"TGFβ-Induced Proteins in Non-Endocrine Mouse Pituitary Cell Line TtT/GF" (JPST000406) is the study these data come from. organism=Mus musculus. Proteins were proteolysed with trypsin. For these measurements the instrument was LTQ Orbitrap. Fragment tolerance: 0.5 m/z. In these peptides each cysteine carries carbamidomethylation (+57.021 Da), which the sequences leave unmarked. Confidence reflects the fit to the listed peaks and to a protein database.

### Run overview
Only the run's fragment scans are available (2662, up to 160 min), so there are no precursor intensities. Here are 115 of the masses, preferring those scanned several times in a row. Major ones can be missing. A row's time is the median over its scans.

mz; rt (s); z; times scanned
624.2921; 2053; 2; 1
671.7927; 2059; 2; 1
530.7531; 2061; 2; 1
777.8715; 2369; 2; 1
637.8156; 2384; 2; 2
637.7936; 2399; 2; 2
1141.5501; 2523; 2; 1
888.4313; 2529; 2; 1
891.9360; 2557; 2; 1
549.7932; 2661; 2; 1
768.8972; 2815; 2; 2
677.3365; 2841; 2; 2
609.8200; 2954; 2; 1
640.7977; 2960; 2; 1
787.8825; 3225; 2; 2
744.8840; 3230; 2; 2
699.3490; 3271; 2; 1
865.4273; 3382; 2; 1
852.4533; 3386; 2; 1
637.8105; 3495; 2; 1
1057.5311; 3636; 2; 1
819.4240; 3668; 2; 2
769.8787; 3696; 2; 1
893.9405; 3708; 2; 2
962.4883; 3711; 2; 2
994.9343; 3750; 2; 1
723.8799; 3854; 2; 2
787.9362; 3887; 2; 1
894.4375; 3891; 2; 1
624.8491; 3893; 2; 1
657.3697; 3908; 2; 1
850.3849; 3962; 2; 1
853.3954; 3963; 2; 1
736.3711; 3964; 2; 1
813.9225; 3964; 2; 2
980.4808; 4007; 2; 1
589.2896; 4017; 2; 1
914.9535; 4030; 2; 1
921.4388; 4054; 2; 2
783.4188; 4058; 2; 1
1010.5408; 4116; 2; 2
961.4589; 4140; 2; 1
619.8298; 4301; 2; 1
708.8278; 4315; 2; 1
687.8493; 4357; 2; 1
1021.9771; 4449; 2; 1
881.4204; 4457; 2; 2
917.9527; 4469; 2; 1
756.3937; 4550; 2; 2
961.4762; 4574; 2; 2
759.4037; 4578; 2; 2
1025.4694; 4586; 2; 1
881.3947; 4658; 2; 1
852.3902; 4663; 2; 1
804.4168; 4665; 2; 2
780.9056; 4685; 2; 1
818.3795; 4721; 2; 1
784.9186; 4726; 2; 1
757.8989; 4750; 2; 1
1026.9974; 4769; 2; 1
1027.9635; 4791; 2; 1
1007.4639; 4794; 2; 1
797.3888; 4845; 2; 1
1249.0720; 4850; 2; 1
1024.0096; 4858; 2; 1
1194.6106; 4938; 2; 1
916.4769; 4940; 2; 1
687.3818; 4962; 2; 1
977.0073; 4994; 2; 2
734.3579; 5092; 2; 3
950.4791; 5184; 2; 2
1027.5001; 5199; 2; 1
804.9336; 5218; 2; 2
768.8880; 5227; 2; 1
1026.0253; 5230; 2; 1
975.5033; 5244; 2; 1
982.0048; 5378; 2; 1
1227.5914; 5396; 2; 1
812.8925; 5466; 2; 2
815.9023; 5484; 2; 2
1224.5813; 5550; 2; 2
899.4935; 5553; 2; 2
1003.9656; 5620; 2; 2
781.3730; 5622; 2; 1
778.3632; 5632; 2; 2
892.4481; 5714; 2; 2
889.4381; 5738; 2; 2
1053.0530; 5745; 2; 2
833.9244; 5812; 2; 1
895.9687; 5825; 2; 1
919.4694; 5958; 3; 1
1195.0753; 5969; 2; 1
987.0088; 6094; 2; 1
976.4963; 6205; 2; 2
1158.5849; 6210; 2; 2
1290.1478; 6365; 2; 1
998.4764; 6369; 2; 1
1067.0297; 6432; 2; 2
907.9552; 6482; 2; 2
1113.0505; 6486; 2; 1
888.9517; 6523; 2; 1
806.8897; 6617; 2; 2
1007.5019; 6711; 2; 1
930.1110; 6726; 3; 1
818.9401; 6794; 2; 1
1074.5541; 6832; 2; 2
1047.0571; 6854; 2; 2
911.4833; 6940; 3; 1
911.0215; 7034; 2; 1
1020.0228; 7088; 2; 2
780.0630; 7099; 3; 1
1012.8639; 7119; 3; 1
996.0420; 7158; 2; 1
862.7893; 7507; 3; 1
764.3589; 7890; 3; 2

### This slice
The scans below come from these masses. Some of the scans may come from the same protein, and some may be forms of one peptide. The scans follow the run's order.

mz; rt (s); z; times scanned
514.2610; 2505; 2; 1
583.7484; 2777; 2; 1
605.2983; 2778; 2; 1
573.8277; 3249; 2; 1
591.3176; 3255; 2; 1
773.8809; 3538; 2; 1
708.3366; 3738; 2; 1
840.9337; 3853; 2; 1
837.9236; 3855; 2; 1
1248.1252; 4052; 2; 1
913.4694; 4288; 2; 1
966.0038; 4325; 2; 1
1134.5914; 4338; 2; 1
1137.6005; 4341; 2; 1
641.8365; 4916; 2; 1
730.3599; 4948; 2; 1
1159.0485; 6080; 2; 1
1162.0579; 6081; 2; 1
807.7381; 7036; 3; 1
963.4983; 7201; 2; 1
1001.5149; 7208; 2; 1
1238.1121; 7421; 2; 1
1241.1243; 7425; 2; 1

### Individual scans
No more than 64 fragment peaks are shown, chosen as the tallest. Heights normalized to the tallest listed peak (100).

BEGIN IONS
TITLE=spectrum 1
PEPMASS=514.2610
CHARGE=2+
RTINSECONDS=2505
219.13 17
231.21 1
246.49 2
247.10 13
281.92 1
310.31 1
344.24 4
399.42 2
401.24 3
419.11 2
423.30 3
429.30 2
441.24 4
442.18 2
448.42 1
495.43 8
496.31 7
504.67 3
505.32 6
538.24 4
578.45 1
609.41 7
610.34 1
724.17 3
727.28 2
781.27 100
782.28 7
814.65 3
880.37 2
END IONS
Matched peaks: a2 219.13 | b2 247.10 | b4-H2O 401.24 | b4 419.11 | y3 423.30 | p-H2O(2+) 505.32 | y4 538.24 | y5 609.41 | y5 isotope 610.34 | y6 724.17 | y7 781.27 | y7 isotope 782.28 | y8 880.37
Proposed sequence: FVGDADLER(+6)
Confidence: 0.99
Next best: -
From: Catenin delta-1 (Ctnnd1, P30999)

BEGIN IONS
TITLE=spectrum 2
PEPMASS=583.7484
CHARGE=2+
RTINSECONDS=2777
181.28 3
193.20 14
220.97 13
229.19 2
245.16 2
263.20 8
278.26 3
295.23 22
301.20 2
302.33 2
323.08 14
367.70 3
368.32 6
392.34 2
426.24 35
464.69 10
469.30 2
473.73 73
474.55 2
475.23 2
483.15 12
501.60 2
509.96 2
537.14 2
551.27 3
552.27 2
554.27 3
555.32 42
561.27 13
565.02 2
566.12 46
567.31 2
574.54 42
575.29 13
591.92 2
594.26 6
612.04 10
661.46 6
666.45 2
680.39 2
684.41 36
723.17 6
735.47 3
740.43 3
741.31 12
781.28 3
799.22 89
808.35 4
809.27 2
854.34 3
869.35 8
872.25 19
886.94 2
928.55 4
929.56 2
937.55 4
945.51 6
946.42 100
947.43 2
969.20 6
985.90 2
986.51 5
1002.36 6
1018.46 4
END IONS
Matched peaks: y1 181.28 | a2 193.20 | b2 220.97 | y2 295.23 | b3 368.32 | y3 426.24 | y7-H2O(2+) 464.69 | y7(2+) 473.73 | b4 483.15 | y4 555.32 | p-H2O(2+) 574.54 | b5-H2O 594.26 | b5 612.04 | y5-H2O 666.45 | y5 684.41 | b6-H2O 723.17 | b6 741.31 | y6-H2O 781.28 | y6 799.22 | b7-H2O 854.34 | b7 872.25 | y7-H2O 928.55 | y7-H2O isotope 929.56 | y7 946.42 | y7 isotope 947.43 | b8-NH3 969.20 | b8 986.51
Proposed sequence: GYFDEEMNR(+6)
Confidence: 0.99
Next best: -
From: Plectin (Plec, Q9QXS1)

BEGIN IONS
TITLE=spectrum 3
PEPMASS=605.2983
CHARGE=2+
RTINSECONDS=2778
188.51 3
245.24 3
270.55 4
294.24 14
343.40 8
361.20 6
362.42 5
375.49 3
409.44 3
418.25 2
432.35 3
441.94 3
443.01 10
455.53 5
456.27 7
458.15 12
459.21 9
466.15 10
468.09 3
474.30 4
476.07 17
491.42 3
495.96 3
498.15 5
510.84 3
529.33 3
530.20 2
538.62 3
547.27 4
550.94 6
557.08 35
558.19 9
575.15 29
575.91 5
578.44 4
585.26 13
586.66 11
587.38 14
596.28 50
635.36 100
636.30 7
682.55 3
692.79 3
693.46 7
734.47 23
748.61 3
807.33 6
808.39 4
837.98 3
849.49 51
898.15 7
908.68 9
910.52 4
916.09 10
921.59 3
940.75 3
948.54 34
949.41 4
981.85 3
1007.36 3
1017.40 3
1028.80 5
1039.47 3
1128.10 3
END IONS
Matched peaks: y2 294.24 | b3 361.20 | b4-H2O 458.15 | b4 476.07 | a5 547.27 | b5 575.15 | p-H2O(2+) 596.28 | y5 635.36 | y5 isotope 636.30 | y6 734.47 | y7 849.49 | y8 948.54 | y8 isotope 949.41
Proposed sequence: CTVDVPEDLR(+6)
Confidence: 0.99
Next best: -
From: RNA-binding protein FXR1 (Fxr1, Q61584)

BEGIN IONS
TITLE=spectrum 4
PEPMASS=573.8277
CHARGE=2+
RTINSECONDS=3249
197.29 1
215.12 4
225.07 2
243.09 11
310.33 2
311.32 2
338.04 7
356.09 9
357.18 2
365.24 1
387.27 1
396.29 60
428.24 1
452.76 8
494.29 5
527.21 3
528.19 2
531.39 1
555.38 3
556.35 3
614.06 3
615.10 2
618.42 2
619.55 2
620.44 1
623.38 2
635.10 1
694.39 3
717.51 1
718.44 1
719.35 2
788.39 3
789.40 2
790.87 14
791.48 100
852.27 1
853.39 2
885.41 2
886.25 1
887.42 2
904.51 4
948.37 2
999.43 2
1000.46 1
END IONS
Matched peaks: a2 215.12 | b2 243.09 | b3 356.09 | b3 isotope 357.18 | y7(2+) 396.29 | y8(2+) 452.76 | y4 494.29 | y5 623.38 | y6 694.39 | y7 791.48 | y8 904.51
Proposed sequence: ELIPAEEALR(+6)
Confidence: 0.99
Next best: -
From: Plectin (Plec, Q9QXS1)

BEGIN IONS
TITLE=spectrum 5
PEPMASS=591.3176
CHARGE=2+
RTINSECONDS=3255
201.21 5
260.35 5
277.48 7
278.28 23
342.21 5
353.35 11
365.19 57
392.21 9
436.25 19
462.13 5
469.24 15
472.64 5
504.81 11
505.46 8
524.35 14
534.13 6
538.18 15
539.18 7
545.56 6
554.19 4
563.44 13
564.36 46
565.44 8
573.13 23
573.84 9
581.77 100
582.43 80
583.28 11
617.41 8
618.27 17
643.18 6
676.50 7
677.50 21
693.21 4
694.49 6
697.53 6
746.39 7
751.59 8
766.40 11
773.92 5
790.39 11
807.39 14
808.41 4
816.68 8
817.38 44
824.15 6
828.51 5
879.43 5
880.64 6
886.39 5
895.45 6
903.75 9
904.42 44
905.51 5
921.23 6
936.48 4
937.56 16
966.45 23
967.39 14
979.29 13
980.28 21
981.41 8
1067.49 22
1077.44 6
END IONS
Matched peaks: y2 278.28 | y3 365.19 | b3 392.21 | y4 436.25 | y8(2+) 469.24 | y5 564.36 | y5 isotope 565.44 | p-H2O(2+) 582.43 | b5 618.27 | y6 677.50 | b6 746.39 | y7 790.39 | b7 817.38 | b8-H2O 886.39 | b8 904.42 | b8 isotope 905.51 | y8 937.56
Proposed sequence: DEFLIQASPR(+6)
Confidence: 0.99
Next best: -
From: Ras-related protein Rab-7a (Rab7a, P51150)

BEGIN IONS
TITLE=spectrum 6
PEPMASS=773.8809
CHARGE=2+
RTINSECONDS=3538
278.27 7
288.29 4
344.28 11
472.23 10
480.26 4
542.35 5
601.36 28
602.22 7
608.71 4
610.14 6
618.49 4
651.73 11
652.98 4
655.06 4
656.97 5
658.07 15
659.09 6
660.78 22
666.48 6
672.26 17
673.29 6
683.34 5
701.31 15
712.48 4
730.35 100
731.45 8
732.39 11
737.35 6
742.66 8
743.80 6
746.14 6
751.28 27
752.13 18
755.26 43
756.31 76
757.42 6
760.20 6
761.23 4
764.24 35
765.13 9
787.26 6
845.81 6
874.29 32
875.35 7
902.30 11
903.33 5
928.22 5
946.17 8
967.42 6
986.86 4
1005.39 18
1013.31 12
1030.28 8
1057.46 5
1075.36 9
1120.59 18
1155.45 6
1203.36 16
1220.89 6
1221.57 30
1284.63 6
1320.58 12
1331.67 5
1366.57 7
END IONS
Matched peaks: y2 344.28 | y3 472.23 | b5 542.35 | y4 601.36 | y4 isotope 602.22 | y11-H2O(2+) 651.73 | y11(2+) 660.78 | y5 672.26 | a7 732.39 | b7 760.20 | b7 isotope 761.23 | y6 787.26 | y7 874.29 | y8 1005.39 | b10-H2O 1057.46 | b10 1075.36 | y9 1120.59 | b11 or y10-H2O 1203.36 | y10 1221.57 | y11 1320.58 | b12 1366.57
Proposed sequence: LLVTDMSDAEQYR(+6)
Confidence: 0.99
Next best: -
From: Histone acetyltransferase type B catalytic subunit (Hat1, Q8BY71)

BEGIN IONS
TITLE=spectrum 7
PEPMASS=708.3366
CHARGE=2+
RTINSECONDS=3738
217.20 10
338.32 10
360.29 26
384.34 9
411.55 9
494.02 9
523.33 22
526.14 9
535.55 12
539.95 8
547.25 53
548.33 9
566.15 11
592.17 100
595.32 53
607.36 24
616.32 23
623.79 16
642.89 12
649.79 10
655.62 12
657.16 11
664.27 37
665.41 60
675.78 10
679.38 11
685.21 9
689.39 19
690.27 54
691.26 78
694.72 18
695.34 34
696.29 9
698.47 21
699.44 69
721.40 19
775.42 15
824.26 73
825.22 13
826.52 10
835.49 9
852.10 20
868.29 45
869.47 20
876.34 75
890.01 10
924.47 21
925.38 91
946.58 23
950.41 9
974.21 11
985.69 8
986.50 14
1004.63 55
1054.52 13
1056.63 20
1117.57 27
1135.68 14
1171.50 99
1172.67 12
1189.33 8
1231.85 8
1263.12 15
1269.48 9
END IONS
Matched peaks: a2 217.20 | b3 360.29 | y5 592.17 | y11(2+) 642.89 | b6 695.34 | b6 isotope 696.29 | p-H2O(2+) 699.44 | y6 721.40 | b7 824.26 | b7 isotope 825.22 | y7 868.29 | y7 isotope 869.47 | y8 925.38 | y9 1056.63 | y10 1171.50 | y10 isotope 1172.67
Proposed sequence: MIDMGFEPDVQK(+6)
Confidence: 0.99
Next best: -
From: Probable ATP-dependent RNA helicase DDX23 (Ddx23, D3Z0M9)

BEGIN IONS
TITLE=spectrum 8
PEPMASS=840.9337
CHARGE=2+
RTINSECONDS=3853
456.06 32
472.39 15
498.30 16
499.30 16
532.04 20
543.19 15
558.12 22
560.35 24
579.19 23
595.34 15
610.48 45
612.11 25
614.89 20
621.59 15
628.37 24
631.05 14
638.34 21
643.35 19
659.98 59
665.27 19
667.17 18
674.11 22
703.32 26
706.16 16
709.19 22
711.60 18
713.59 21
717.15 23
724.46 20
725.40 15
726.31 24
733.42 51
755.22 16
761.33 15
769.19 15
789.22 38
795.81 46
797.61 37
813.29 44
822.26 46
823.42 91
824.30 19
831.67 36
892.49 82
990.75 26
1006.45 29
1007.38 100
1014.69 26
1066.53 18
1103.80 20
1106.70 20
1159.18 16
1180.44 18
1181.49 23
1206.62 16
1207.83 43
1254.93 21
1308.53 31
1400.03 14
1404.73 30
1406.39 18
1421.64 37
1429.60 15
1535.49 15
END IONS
Matched peaks: b4-H2O 456.06 | y5 579.19 | b6 674.11 | y13(2+) 711.60 | a7 or y14(2+) 761.33 | b7 789.22 | p-H2O(2+) 831.67 | y8 892.49 | y9 1007.38 | y10 1106.70 | y11 1207.83 | y12 1308.53 | y13 1421.64
Proposed sequence: CVLTTVDPDTGIIDR(+6)
Confidence: 0.99
Next best: -
From: Mitochondrial amidoxime reducing component 2 (Mtarc2, Q922Q1)

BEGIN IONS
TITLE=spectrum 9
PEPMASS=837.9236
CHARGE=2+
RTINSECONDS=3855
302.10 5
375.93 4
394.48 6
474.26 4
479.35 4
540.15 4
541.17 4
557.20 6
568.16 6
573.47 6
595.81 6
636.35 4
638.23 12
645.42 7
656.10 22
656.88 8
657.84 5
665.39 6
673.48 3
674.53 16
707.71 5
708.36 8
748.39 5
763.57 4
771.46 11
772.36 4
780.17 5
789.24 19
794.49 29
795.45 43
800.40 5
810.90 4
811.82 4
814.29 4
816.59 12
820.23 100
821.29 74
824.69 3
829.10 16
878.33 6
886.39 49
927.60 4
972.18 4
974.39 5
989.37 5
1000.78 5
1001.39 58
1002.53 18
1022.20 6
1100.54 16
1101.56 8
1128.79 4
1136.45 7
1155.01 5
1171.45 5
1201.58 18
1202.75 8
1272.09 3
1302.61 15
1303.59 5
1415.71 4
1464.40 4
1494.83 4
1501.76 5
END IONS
Relative to scan 8, the neutral mass is about 6.02 Da lighter. Moved by the same mass: that scan's y8 to 886.39, y10 to 1100.54, y11 to 1201.58, y12 to 1302.61, y13 to 1415.71.
Matched peaks: b4 474.26 | b5-H2O 557.20 | y6 or b6 674.53 | y13(2+) 708.36 | b7-H2O or y7-H2O 771.46 | y7 or b7 789.24 | p-H2O(2+) 829.10 | y8 886.39 | y9 or b9 1001.39 | y10 1100.54 | y10 isotope 1101.56 | y11 1201.58 | y11 isotope 1202.75 | y12 1302.61 | y12 isotope 1303.59 | y13 1415.71
Proposed sequence: CVLTTVDPDTGIIDR
Confidence: 0.99
Next best: -
From: Mitochondrial amidoxime reducing component 2 (Mtarc2, Q922Q1)

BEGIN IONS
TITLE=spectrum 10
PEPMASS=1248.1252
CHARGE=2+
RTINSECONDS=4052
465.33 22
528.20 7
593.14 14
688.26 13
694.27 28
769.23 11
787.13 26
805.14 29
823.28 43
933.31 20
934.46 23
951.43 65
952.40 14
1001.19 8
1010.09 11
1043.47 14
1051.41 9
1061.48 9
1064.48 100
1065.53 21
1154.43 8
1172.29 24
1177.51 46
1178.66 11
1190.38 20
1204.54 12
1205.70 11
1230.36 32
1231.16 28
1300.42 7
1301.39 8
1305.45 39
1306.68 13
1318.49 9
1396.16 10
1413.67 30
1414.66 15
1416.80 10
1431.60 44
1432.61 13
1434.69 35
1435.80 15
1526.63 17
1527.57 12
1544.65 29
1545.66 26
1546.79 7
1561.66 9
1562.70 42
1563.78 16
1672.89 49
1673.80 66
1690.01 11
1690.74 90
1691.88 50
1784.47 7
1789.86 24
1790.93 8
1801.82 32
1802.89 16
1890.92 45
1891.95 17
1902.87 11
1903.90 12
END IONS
Matched peaks: y4 465.33 | y5 593.14 | b6-H2O 688.26 | y6 694.27 | b7-H2O 787.13 | b7 805.14 | y7 823.28 | b8 933.31 | y8-NH3 934.46 | y8 951.43 | y8 isotope 952.40 | y17-H2O(2+) 1001.19 | y17(2+) 1010.09 | b9-H2O 1043.47 | b9 1061.48 | y9 1064.48 | y9 isotope 1065.53 | b10-H2O 1172.29 | y10 1177.51 | y10 isotope 1178.66 | b10 1190.38 | y20(2+) 1204.54 | b11-H2O 1300.42 | b11-NH3 1301.39 | y11 1305.45 | b11 1318.49 | b12 1431.60 | b12 isotope 1432.61 | y12 1434.69 | y12 isotope 1435.80 | b13-H2O 1526.63 | b13 1544.65 | b13 isotope 1545.66 | y13 1562.70 | y13 isotope 1563.78 | y14-NH3 1673.80 | y14 1690.74 | y14 isotope 1691.88 | y15 1789.86 | y15 isotope 1790.93 | b15 1801.82 | b15 isotope 1802.89 | y16 1890.92 | y16 isotope 1891.95 | b16 1902.87 | b16 isotope 1903.90
Proposed sequence: SEEMQTVQQEQILQETQALQK(+6)
Confidence: 0.99
Next best: -
From: Plectin (Plec, Q9QXS1)

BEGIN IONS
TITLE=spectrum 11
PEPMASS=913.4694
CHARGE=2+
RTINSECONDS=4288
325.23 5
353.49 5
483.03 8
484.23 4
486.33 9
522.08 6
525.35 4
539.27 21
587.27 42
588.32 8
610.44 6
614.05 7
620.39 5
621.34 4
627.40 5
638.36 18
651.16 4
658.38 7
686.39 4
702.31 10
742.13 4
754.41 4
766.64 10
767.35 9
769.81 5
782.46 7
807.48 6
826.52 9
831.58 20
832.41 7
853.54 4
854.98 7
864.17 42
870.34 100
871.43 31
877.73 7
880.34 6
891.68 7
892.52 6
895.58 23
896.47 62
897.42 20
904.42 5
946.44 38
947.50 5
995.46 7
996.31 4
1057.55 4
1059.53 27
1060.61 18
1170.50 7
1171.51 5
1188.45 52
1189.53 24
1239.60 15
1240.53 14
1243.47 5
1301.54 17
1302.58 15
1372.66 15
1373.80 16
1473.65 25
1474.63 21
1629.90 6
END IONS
Matched peaks: a4 325.23 | y4 486.33 | b6 525.35 | y5 587.27 | y5 isotope 588.32 | a7 610.44 | b7-H2O 620.39 | b7 638.36 | y6 702.31 | b8 767.35 | y16-H2O(2+) 854.98 | y16(2+) 864.17 | p-H2O(2+) 904.42 | y8 946.44 | y8 isotope 947.50 | b10 995.46 | b10 isotope 996.31 | y9 1059.53 | y9 isotope 1060.61 | y10-H2O 1170.50 | y10 1188.45 | y10 isotope 1189.53 | b12 1239.60 | b12 isotope 1240.53 | y11 1301.54 | y11 isotope 1302.58 | y12 1372.66 | y12 isotope 1373.80 | y13 1473.65 | y13 isotope 1474.63 | y15 1629.90
Proposed sequence: VPGVTAIELDEDTGTFR(+6)
Confidence: 0.99
Next best: -
From: RNA-binding protein FXR1 (Fxr1, Q61584)

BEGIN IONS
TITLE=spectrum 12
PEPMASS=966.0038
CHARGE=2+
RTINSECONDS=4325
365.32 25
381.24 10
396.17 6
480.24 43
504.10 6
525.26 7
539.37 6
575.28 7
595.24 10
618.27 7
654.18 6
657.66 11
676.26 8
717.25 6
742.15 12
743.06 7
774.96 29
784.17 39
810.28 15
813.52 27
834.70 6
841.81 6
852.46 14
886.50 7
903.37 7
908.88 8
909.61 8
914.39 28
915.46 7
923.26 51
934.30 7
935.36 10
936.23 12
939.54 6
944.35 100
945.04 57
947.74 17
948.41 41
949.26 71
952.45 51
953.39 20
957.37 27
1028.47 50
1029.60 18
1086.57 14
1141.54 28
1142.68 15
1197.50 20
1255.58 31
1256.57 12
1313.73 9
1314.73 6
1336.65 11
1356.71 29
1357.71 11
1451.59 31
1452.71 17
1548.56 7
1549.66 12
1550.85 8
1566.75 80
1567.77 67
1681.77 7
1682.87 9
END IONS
Matched peaks: b3 365.32 | y3 381.24 | y4 480.24 | b5 575.28 | y5 595.24 | b6 676.26 | y6 742.15 | y6 isotope 743.06 | y14-H2O(2+) 774.96 | y14(2+) 784.17 | y7 813.52 | b8-NH3 886.50 | b8 903.37 | y8 914.39 | y8 isotope 915.46 | y9 1028.47 | y9 isotope 1029.60 | y10 1141.54 | y10 isotope 1142.68 | y11 1255.58 | y11 isotope 1256.57 | b12 1336.65 | y12 1356.71 | y12 isotope 1357.71 | b13 1451.59 | y14-NH3 1549.66 | y14 1566.75 | y14 isotope 1567.77 | y15 1681.77 | y15 isotope 1682.87
Proposed sequence: K(+6)DDPLTNLNTAFDVAER(+6)
Confidence: 0.99
Next best: -
From: Alpha-actinin-1 (Actn1, Q7TPR4)

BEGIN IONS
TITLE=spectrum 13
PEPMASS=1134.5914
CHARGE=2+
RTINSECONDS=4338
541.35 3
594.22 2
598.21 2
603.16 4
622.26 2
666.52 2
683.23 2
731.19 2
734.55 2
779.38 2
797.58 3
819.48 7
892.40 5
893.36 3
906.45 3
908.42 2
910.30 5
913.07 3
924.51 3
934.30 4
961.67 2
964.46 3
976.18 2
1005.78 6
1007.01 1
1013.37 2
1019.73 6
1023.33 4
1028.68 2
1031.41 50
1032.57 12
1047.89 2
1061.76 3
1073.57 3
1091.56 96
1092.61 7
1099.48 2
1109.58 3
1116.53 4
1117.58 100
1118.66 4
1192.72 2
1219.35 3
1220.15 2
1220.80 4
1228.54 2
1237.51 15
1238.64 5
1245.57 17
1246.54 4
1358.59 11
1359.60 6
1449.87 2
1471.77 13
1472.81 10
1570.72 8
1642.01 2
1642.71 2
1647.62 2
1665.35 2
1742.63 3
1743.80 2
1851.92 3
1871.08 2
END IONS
Matched peaks: y6 603.16 | b9-H2O 779.38 | b9 797.58 | y8 819.48 | b10-H2O 892.40 | b10 910.30 | y9 934.30 | y21(2+) 1028.68 | y10 1031.41 | y10 isotope 1032.57 | b13-NH3 1220.80 | b13 1237.51 | b13 isotope 1238.64 | y12 1245.57 | y12 isotope 1246.54 | y13 1358.59 | y13 isotope 1359.60 | b15 1449.87 | y14 1471.77 | y14 isotope 1472.81 | y15 1570.72 | y17 1742.63 | y17 isotope 1743.80 | b19 1851.92
Proposed sequence: LVGQGATAVLLDVPDSEGEAQAK
Confidence: 0.99
Next best: -
From: 3-hydroxyacyl-CoA dehydrogenase type-2 (Hsd17b10, A2AFQ2)

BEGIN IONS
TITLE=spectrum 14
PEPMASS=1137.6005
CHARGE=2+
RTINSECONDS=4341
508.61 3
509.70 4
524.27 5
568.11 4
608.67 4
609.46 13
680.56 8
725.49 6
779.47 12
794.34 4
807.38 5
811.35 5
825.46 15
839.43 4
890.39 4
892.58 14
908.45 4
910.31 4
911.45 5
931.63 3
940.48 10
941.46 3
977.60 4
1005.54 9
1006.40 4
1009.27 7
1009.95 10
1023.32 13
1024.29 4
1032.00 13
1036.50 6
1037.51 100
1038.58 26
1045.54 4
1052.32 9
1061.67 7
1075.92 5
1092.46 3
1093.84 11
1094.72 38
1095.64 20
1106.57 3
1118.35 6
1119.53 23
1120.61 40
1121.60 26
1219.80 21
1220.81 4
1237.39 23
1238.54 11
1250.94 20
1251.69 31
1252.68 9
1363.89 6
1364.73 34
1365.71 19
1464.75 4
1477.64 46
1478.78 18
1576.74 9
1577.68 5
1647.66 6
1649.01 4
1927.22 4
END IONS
Against scan 13, this peptide measures about 6.02 Da heavier. Moved by the same mass: scan 13's y8 to 825.46, y9 to 940.48, y10 to 1037.51, y12 to 1251.69, y13 to 1364.73.
Matched peaks: y6 or b7-H2O 609.46 | b8-H2O 680.56 | b9-H2O 779.47 | y8-H2O 807.38 | y8 825.46 | b10-H2O 892.58 | y9 940.48 | y9 isotope 941.46 | b11-H2O 1005.54 | b11-H2O isotope 1006.40 | y21(2+) 1032.00 | y10 1037.51 | y10 isotope 1038.58 | y11-NH3 1119.53 | b12-H2O 1120.61 | b12-H2O isotope 1121.60 | b13-H2O 1219.80 | y12 1251.69 | y12 isotope 1252.68 | y13 1364.73 | y13 isotope 1365.71 | y14 1477.64 | y14 isotope 1478.78 | y15 1576.74 | y15 isotope 1577.68 | b17-NH3 1649.01
Proposed sequence: LVGQGATAVLLDVPDSEGEAQAK(+6)
Confidence: 0.90
Next best: -
From: 3-hydroxyacyl-CoA dehydrogenase type-2 (Hsd17b10, A2AFQ2)

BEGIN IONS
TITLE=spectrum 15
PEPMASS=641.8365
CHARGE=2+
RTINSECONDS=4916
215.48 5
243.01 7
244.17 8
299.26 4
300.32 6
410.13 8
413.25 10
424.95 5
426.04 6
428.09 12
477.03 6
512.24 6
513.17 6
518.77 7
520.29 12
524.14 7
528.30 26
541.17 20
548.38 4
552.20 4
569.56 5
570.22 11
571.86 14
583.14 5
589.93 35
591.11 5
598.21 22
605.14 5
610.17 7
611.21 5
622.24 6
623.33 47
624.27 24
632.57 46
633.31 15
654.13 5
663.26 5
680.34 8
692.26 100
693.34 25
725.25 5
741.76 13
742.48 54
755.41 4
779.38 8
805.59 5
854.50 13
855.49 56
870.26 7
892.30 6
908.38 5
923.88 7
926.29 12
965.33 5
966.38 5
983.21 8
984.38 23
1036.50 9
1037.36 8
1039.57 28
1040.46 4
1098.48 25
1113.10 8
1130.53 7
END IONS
Matched peaks: b4-H2O 410.13 | y3 413.25 | b4 428.09 | a5 513.17 | b5-NH3 524.14 | y4 528.30 | b5 541.17 | y10(2+) 598.21 | b6-H2O 622.24 | b6-NH3 623.33 | b6-NH3 isotope 624.27 | p-H2O(2+) 632.57 | y6-NH3 725.25 | y6 742.48 | b7 755.41 | y7 855.49 | b8 870.26 | b9-H2O 965.33 | y8 984.38 | y9 1098.48 | b10 1130.53
Proposed sequence: SPNELVDDLFK(+6)
Confidence: 0.99
Next best: -
From: NSFL1 cofactor p47 (Nsfl1c, Q9CZ44)

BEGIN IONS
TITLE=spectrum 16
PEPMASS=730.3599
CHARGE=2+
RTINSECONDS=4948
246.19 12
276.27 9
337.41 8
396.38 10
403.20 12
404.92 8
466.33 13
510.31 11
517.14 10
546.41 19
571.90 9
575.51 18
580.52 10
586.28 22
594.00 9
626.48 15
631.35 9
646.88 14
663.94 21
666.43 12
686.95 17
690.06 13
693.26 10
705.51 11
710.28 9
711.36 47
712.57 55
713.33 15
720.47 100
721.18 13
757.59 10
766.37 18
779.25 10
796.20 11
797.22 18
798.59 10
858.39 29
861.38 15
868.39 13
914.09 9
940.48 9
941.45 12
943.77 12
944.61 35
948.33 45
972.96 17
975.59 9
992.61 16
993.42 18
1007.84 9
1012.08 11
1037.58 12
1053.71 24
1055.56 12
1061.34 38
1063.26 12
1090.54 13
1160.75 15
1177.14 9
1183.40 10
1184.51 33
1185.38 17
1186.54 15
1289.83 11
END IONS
Matched peaks: a2 246.19 | b3 403.20 | y10(2+) 594.00 | y6 710.28 | b7-H2O 861.38 | y8 944.61 | b8 992.61
Proposed sequence: CLELFSELAEDK(+6)
Confidence: 0.85
Next best: other (0.15)
From: Heat shock protein HSP 90-beta (Hsp90ab1, P11499)

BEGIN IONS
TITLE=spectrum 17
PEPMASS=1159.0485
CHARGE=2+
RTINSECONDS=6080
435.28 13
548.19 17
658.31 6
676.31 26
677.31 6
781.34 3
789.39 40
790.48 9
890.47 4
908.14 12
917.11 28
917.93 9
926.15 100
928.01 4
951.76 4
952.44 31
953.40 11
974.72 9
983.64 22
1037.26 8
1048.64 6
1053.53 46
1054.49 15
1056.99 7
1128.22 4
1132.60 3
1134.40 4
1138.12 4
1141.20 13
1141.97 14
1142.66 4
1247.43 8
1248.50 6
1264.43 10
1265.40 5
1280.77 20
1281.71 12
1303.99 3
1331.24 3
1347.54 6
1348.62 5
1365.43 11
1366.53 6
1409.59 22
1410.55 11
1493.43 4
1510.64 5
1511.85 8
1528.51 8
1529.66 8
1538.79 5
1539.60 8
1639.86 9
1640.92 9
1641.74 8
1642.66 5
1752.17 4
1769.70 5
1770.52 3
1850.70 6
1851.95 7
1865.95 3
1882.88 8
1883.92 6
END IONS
Matched peaks: y3 435.28 | y4 548.19 | y5-H2O 658.31 | y5 676.31 | y5 isotope 677.31 | y6 789.39 | y6 isotope 790.48 | b8-H2O 890.47 | b8 908.14 | y15-H2O(2+) 917.11 | y15(2+) 926.15 | y7 952.44 | y7 isotope 953.40 | y16-H2O(2+) 974.72 | y16(2+) 983.64 | b9 1037.26 | y8 1053.53 | y8 isotope 1054.49 | y17(2+) 1056.99 | b10-NH3 1134.40 | b11-NH3 1247.43 | b11-NH3 isotope 1248.50 | b11 1264.43 | b11 isotope 1265.40 | y10 1280.77 | y10 isotope 1281.71 | b12-H2O 1347.54 | b12 1365.43 | b12 isotope 1366.53 | y11 1409.59 | y11 isotope 1410.55 | b13-H2O 1510.64 | b13 1528.51 | b13 isotope 1529.66 | y12 1538.79 | y13 1639.86 | y13 isotope 1640.92 | b15 1769.70 | b15 isotope 1770.52 | y15 1850.70 | b16-NH3 1865.95 | b16 1882.88 | b16 isotope 1883.92
Proposed sequence: GFFDPNTEENLTYLQLMER
Confidence: 0.99
Next best: -
From: Plectin (Plec, Q9QXS1)

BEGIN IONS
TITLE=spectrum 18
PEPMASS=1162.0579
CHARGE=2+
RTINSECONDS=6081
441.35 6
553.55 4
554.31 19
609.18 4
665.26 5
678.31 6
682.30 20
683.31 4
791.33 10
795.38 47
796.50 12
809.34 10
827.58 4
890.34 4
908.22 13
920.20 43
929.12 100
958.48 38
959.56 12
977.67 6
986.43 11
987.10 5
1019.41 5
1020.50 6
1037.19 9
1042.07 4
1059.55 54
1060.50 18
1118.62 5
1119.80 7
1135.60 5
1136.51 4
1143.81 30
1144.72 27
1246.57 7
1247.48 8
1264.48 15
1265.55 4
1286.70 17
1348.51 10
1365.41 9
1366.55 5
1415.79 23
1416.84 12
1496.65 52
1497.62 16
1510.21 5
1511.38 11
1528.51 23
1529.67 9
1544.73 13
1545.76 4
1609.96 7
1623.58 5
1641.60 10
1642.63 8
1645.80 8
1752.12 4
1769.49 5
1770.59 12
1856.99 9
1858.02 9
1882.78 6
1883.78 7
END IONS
Against scan 17, this peptide measures about 6.02 Da heavier. Shared peaks include that scan's b8, b11, b13 and b16. Shifted by that mass: scan 17's y3 to 441.35, y4 to 554.31, y5 to 682.30, y6 to 795.38, y7 to 958.48.
Matched peaks: y3 441.35 | y4 554.31 | y5-NH3 665.26 | b6 678.31 | y5 682.30 | y5 isotope 683.31 | y6 795.38 | y6 isotope 796.50 | b8-H2O 890.34 | b8 908.22 | y15-H2O(2+) 920.20 | y15(2+) 929.12 | y7 958.48 | y7 isotope 959.56 | y16(2+) 986.43 | b9-H2O 1019.41 | b9-NH3 1020.50 | y8 1059.55 | y8 isotope 1060.50 | b11-H2O 1246.57 | b11-NH3 1247.48 | b11 1264.48 | b11 isotope 1265.55 | y10 1286.70 | b12-NH3 1348.51 | y11 1415.79 | y11 isotope 1416.84 | b13 1528.51 | b13 isotope 1529.67 | y12 1544.73 | y12 isotope 1545.76 | b14-H2O 1623.58 | b14 1641.60 | b14 isotope 1642.63 | y13 1645.80 | y15 1856.99 | y15 isotope 1858.02 | b16 1882.78 | b16 isotope 1883.78
Proposed sequence: GFFDPNTEENLTYLQLMER(+6)
Confidence: 0.99
Next best: -
From: Plectin (Plec, Q9QXS1)

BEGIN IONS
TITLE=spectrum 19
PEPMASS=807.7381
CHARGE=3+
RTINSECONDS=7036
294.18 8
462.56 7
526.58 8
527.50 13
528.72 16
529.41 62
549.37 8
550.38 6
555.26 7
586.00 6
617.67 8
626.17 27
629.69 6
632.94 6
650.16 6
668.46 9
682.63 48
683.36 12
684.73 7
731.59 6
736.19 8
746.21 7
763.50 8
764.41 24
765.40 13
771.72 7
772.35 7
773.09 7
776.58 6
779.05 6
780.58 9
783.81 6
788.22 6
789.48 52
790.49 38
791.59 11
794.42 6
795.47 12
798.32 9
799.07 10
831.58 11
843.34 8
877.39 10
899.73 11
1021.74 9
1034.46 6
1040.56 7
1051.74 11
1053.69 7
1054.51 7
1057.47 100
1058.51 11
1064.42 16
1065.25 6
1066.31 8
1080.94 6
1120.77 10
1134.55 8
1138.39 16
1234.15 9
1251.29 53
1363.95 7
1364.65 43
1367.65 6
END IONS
Matched peaks: y2 294.18 | y8(2+) 529.41 | y4 555.26 | y9(2+) 586.00 | b10(2+) 626.17 | y5 668.46 | b11(2+) 682.63 | b12(2+) 731.59 | y12(2+) 771.72 | y6 831.58 | b14(2+) 877.39 | y8-NH3 1040.56 | y8 1057.47 | y8 isotope 1058.51 | b17(2+) 1064.42 | b9 1138.39 | b10 1251.29 | b11 1364.65
Proposed sequence: VFIMDNCEELIPEYLNFIR(+6)
Confidence: 0.90
Next best: -
From: Heat shock protein HSP 90-alpha (Hsp90aa1, P07901)

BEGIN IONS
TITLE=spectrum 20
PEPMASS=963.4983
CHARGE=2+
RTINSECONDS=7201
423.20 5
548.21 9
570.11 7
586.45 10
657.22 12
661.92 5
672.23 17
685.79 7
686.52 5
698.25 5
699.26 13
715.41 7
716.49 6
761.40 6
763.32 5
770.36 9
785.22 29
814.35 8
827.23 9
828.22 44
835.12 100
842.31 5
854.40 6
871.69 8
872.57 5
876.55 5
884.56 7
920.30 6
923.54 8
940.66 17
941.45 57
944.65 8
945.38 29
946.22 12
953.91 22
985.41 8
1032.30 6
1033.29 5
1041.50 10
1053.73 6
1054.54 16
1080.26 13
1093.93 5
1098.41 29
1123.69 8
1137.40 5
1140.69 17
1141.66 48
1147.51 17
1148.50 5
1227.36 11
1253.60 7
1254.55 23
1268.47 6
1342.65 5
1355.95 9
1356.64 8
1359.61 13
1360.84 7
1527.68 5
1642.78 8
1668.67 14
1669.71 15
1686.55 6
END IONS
Matched peaks: y5 570.11 | b6 672.23 | y6 699.26 | b7 785.22 | y7 828.22 | b8-H2O 854.40 | y8 941.45 | b9 985.41 | y9 1054.54 | b10 1098.41 | y10 1141.66 | b11 1227.36 | y11 1254.55 | b12 1356.64 | y13 1527.68 | y14 1642.78 | b15-H2O 1668.67 | b15 1686.55
Proposed sequence: AIVDCIISIIEENSESK(+6)
Confidence: 0.99
Next best: -
From: Coatomer subunit gamma-1 (Copg1, Q9QZE5)

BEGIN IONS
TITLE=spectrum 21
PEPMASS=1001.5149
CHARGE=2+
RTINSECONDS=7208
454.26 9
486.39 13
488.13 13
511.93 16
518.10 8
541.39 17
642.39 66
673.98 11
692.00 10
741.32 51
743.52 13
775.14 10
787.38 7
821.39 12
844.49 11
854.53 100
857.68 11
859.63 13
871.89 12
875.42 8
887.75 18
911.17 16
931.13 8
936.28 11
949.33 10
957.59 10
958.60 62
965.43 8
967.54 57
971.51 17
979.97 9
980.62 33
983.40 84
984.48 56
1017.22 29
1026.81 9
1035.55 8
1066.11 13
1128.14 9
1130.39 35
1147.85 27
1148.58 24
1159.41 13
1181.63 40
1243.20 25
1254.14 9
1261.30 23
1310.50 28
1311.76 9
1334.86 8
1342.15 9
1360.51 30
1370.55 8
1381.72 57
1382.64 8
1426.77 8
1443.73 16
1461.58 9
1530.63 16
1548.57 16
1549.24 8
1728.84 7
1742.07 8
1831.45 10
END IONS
Matched peaks: y4 454.26 | y5 541.39 | y6 642.39 | y7 741.32 | b7 821.39 | y8 854.53 | b8 936.28 | y9 967.54 | b9-H2O 1017.22 | b9 1035.55 | b10-H2O 1130.39 | b10 1148.58 | y11 1181.63 | b11 1261.30 | y12 1310.50 | b12 1360.51 | y13 1381.72 | y13 isotope 1382.64 | b13-H2O 1443.73 | b13 1461.58 | b14-H2O 1530.63 | b14 1548.57 | y16 1742.07
Proposed sequence: EMSCIAEDVIIVTSSLTK(+6)
Confidence: 0.99
Next best: -
From: Coatomer subunit gamma-1 (Copg1, Q9QZE5)

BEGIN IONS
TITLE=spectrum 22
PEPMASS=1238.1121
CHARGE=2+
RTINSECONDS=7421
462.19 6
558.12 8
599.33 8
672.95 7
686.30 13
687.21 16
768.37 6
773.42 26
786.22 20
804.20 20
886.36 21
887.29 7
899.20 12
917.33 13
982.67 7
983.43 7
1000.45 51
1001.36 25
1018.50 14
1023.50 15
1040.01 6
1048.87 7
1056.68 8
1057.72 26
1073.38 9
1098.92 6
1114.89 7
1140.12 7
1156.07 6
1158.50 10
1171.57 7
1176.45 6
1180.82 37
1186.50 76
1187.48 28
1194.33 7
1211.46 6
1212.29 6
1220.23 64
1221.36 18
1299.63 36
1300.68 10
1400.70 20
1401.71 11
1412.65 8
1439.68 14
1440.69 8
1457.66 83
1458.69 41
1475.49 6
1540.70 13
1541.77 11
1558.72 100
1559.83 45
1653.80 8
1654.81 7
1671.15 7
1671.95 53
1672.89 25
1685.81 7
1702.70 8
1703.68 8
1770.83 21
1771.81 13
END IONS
Matched peaks: y4 462.19 | b5-H2O 558.12 | y5 599.33 | y6 686.30 | b6-H2O 687.21 | y7 773.42 | b7-H2O 786.22 | b7 804.20 | y8 886.36 | y8 isotope 887.29 | b8 917.33 | y9-NH3 983.43 | y9 1000.45 | y9 isotope 1001.36 | b9 1018.50 | y19(2+) 1057.72 | b11-H2O 1158.50 | y21-H2O(2+) 1171.57 | b11 1176.45 | y21(2+) 1180.82 | y10 1186.50 | y10 isotope 1187.48 | y11 1299.63 | y11 isotope 1300.68 | y12 1400.70 | y12 isotope 1401.71 | y13-H2O 1439.68 | y13 1457.66 | y13 isotope 1458.69 | y14-H2O 1540.70 | y14-H2O isotope 1541.77 | y14 1558.72 | y14 isotope 1559.83 | y15-H2O 1653.80 | y15 1671.95 | y15 isotope 1672.89 | b15-NH3 1685.81 | b15 1702.70 | b15 isotope 1703.68 | y16 1770.83
Proposed sequence: DMDLTEVITGTLWNLSSHDSIK
Confidence: 0.99
Next best: -
From: Catenin delta-1 (Ctnnd1, P30999)

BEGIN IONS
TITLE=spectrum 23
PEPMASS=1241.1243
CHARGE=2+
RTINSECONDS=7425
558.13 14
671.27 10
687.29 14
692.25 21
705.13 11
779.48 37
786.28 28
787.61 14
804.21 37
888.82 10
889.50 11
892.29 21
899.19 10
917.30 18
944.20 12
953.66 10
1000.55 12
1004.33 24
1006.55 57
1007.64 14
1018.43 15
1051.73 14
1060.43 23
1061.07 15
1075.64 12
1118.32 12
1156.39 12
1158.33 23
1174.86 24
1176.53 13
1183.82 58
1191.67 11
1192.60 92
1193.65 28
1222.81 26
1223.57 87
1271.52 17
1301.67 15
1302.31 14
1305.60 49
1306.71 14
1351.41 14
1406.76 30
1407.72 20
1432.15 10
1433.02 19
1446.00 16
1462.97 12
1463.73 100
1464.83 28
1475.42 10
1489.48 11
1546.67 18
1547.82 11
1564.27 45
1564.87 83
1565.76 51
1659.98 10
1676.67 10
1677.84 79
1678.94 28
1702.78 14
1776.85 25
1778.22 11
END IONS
Compared with scan 22, the neutral mass is about 6.02 Da heavier. Recurring here: that scan's b7, b8, b9, b11 and b15. Moved by the same mass: scan 22's y6 to 692.25, y7 to 779.48, y8 to 892.29, y9 to 1006.55, y10 to 1192.60.
Matched peaks: b5-H2O 558.13 | b6-H2O 687.29 | y6 692.25 | b6 705.13 | y7 779.48 | b7-H2O 786.28 | b7 804.21 | y8 892.29 | b8 917.30 | y17(2+) 953.66 | b9-H2O 1000.55 | y18(2+) 1004.33 | y9 1006.55 | y9 isotope 1007.64 | b9 1018.43 | b10 1075.64 | y20(2+) 1118.32 | b11 1176.53 | y21(2+) 1183.82 | y10 1192.60 | y10 isotope 1193.65 | b12-H2O 1271.52 | y11 1305.60 | y11 isotope 1306.71 | y12 1406.76 | y12 isotope 1407.72 | y13 1463.73 | y13 isotope 1464.83 | y14-H2O 1546.67 | y14-H2O isotope 1547.82 | y14 1564.87 | y14 isotope 1565.76 | y15 1677.84 | y15 isotope 1678.94 | b15 1702.78 | y16 1776.85
Proposed sequence: DMDLTEVITGTLWNLSSHDSIK(+6)
Confidence: 0.99
Next best: -
From: Catenin delta-1 (Ctnnd1, P30999)

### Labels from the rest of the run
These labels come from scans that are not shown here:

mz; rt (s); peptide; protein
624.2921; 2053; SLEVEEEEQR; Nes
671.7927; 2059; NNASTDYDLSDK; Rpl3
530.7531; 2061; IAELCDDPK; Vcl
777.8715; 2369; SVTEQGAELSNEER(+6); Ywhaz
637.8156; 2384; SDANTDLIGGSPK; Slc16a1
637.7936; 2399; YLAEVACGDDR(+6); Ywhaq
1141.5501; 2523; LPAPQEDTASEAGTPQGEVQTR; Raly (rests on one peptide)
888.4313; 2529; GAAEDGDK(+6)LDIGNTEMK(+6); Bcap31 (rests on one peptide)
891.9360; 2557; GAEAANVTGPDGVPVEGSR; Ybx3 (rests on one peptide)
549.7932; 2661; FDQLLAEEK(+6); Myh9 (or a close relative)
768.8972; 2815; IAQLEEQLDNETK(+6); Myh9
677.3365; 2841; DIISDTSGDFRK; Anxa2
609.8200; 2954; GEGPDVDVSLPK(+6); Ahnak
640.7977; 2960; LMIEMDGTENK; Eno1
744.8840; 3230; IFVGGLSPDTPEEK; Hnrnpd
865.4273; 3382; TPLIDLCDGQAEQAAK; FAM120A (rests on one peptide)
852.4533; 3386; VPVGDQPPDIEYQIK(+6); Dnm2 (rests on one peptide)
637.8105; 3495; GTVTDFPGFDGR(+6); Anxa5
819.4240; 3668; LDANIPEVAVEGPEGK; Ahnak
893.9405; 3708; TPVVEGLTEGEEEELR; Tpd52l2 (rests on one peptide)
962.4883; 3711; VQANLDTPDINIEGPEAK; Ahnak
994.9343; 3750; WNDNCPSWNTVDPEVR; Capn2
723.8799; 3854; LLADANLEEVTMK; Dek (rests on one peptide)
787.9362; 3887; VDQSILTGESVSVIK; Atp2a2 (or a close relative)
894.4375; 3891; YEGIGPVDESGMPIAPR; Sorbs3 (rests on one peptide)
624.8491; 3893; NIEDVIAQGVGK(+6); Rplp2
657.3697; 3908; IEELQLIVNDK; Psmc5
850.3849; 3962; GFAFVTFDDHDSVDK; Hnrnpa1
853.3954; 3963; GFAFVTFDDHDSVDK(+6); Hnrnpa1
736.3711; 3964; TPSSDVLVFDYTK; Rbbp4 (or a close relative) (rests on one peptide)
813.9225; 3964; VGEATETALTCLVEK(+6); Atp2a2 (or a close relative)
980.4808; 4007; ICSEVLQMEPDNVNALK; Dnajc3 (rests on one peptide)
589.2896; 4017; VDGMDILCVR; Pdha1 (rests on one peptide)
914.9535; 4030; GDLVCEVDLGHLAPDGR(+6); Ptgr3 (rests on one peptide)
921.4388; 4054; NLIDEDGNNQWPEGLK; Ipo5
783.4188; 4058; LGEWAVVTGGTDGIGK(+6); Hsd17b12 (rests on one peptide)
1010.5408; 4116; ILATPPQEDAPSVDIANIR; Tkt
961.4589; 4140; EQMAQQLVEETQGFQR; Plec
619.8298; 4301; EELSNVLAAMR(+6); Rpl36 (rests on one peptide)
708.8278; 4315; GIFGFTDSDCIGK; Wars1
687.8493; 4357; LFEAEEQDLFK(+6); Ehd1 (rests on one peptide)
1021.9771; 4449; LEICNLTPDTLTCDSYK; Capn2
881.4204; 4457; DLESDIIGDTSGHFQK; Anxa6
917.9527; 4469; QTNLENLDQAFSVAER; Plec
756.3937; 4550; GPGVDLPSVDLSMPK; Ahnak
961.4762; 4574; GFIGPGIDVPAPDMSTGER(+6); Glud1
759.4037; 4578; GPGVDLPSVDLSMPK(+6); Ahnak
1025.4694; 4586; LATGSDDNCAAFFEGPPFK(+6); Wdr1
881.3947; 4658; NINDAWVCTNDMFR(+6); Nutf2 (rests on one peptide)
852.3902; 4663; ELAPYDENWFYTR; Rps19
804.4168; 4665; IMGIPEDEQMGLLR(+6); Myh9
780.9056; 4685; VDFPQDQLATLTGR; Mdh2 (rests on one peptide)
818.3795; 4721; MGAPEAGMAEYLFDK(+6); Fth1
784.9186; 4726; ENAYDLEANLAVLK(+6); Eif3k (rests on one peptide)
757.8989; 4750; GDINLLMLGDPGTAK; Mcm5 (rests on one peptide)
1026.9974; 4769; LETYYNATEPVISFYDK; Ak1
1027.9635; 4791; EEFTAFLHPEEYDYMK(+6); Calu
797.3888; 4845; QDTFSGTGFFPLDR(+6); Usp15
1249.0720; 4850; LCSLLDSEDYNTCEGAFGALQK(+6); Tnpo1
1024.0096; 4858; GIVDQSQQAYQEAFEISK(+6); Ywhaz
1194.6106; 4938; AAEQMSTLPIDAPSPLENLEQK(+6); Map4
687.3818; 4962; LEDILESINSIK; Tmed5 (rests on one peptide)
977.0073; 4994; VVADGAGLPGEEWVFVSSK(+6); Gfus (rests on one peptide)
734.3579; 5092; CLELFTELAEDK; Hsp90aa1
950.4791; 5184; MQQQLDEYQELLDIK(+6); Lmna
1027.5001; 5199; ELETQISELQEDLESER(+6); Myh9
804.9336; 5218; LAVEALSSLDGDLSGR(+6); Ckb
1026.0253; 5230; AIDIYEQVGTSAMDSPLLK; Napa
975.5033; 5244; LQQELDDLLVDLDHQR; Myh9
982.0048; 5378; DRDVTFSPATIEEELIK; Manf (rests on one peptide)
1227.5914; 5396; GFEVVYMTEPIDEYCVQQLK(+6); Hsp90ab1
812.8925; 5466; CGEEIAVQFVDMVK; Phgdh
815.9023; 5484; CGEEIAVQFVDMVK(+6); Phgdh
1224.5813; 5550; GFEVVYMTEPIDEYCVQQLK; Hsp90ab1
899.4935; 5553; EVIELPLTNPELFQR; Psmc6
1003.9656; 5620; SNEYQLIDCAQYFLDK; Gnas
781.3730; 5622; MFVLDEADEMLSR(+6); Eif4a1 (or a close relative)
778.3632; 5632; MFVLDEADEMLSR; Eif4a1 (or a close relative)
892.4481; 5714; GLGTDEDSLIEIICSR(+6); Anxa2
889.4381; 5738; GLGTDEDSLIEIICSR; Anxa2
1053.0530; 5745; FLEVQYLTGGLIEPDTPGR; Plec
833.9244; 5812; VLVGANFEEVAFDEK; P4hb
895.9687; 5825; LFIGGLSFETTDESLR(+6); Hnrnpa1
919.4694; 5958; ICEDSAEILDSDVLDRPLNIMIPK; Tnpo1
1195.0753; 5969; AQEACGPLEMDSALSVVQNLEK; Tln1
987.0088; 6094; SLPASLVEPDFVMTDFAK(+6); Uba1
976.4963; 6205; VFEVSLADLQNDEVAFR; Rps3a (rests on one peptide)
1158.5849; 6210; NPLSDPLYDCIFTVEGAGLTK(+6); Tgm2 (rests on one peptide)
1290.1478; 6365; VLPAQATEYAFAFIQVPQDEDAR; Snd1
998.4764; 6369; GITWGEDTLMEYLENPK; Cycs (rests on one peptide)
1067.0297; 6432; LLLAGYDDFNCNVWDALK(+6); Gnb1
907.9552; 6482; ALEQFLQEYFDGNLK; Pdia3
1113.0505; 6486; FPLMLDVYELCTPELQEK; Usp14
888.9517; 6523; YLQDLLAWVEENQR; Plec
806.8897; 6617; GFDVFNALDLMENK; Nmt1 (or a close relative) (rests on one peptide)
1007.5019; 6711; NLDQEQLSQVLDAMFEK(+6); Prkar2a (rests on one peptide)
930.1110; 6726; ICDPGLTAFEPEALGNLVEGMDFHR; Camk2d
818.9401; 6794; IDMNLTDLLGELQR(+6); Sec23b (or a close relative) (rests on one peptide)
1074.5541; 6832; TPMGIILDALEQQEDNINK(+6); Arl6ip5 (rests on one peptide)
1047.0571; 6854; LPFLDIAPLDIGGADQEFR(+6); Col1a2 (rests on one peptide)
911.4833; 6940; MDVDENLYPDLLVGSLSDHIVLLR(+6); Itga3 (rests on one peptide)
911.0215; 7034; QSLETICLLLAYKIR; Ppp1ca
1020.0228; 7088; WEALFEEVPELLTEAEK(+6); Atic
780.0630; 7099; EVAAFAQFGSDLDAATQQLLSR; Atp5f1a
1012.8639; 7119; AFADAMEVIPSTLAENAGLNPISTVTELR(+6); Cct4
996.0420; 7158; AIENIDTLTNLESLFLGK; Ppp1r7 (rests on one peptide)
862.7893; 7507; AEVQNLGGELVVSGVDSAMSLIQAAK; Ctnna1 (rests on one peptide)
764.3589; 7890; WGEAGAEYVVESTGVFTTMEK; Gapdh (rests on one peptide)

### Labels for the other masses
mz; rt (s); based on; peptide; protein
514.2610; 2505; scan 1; FVGDADLER(+6); Ctnnd1
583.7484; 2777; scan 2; GYFDEEMNR(+6); Plec
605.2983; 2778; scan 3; CTVDVPEDLR(+6); Fxr1
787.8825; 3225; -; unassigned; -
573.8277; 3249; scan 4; ELIPAEEALR(+6); Plec
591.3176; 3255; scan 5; DEFLIQASPR(+6); Rab7a
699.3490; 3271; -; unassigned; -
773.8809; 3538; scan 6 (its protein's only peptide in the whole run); LLVTDMSDAEQYR(+6); Hat1 (rests on one peptide)
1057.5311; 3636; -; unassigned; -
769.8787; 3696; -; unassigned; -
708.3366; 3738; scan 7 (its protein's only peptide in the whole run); MIDMGFEPDVQK(+6); Ddx23 (rests on one peptide)
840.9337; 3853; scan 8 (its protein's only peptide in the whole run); CVLTTVDPDTGIIDR(+6); Mtarc2 (rests on one peptide)
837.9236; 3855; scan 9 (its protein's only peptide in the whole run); CVLTTVDPDTGIIDR; Mtarc2 (rests on one peptide)
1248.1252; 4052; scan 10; SEEMQTVQQEQILQETQALQK(+6); Plec
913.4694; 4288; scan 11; VPGVTAIELDEDTGTFR(+6); Fxr1
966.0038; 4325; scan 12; K(+6)DDPLTNLNTAFDVAER(+6); Actn1
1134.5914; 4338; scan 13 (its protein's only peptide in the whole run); LVGQGATAVLLDVPDSEGEAQAK; Hsd17b10 (rests on one peptide)
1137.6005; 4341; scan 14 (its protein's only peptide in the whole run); LVGQGATAVLLDVPDSEGEAQAK(+6); Hsd17b10 (rests on one peptide)
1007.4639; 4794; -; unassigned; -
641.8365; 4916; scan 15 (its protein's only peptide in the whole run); SPNELVDDLFK(+6); Nsfl1c (rests on one peptide)
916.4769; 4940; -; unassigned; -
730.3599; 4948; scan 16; CLELFSELAEDK(+6); Hsp90ab1
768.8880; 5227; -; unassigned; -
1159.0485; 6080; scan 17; GFFDPNTEENLTYLQLMER; Plec
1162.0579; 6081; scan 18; GFFDPNTEENLTYLQLMER(+6); Plec
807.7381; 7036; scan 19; VFIMDNCEELIPEYLNFIR(+6); Hsp90aa1
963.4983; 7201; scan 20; AIVDCIISIIEENSESK(+6); Copg1
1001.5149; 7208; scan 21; EMSCIAEDVIIVTSSLTK(+6); Copg1
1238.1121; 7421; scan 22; DMDLTEVITGTLWNLSSHDSIK; Ctnnd1
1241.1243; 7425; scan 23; DMDLTEVITGTLWNLSSHDSIK(+6); Ctnnd1

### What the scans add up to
- Scans 1, 22 and 23: 2 peptides of Catenin delta-1 (Ctnnd1, P30999). These scans cover residues 69-77 and 465-486 of its 938 residues.
- Scans 2, 4, 10, 17 and 18: 4 peptides of Plectin (Plec, Q9QXS1). These scans cover residues 2618-2638, 2977-2985, 3933-3942 and 4233-4251 of its 4691 residues.
- Scans 3 and 11: 2 peptides of RNA-binding protein FXR1 (Fxr1, Q61584). These scans cover residues 129-138 and 247-263 of its 677 residues.
- Scans 20 and 21: 2 peptides of Coatomer subunit gamma-1 (Copg1, Q9QZE5). These scans cover residues 94-111 and 416-432 of its 874 residues.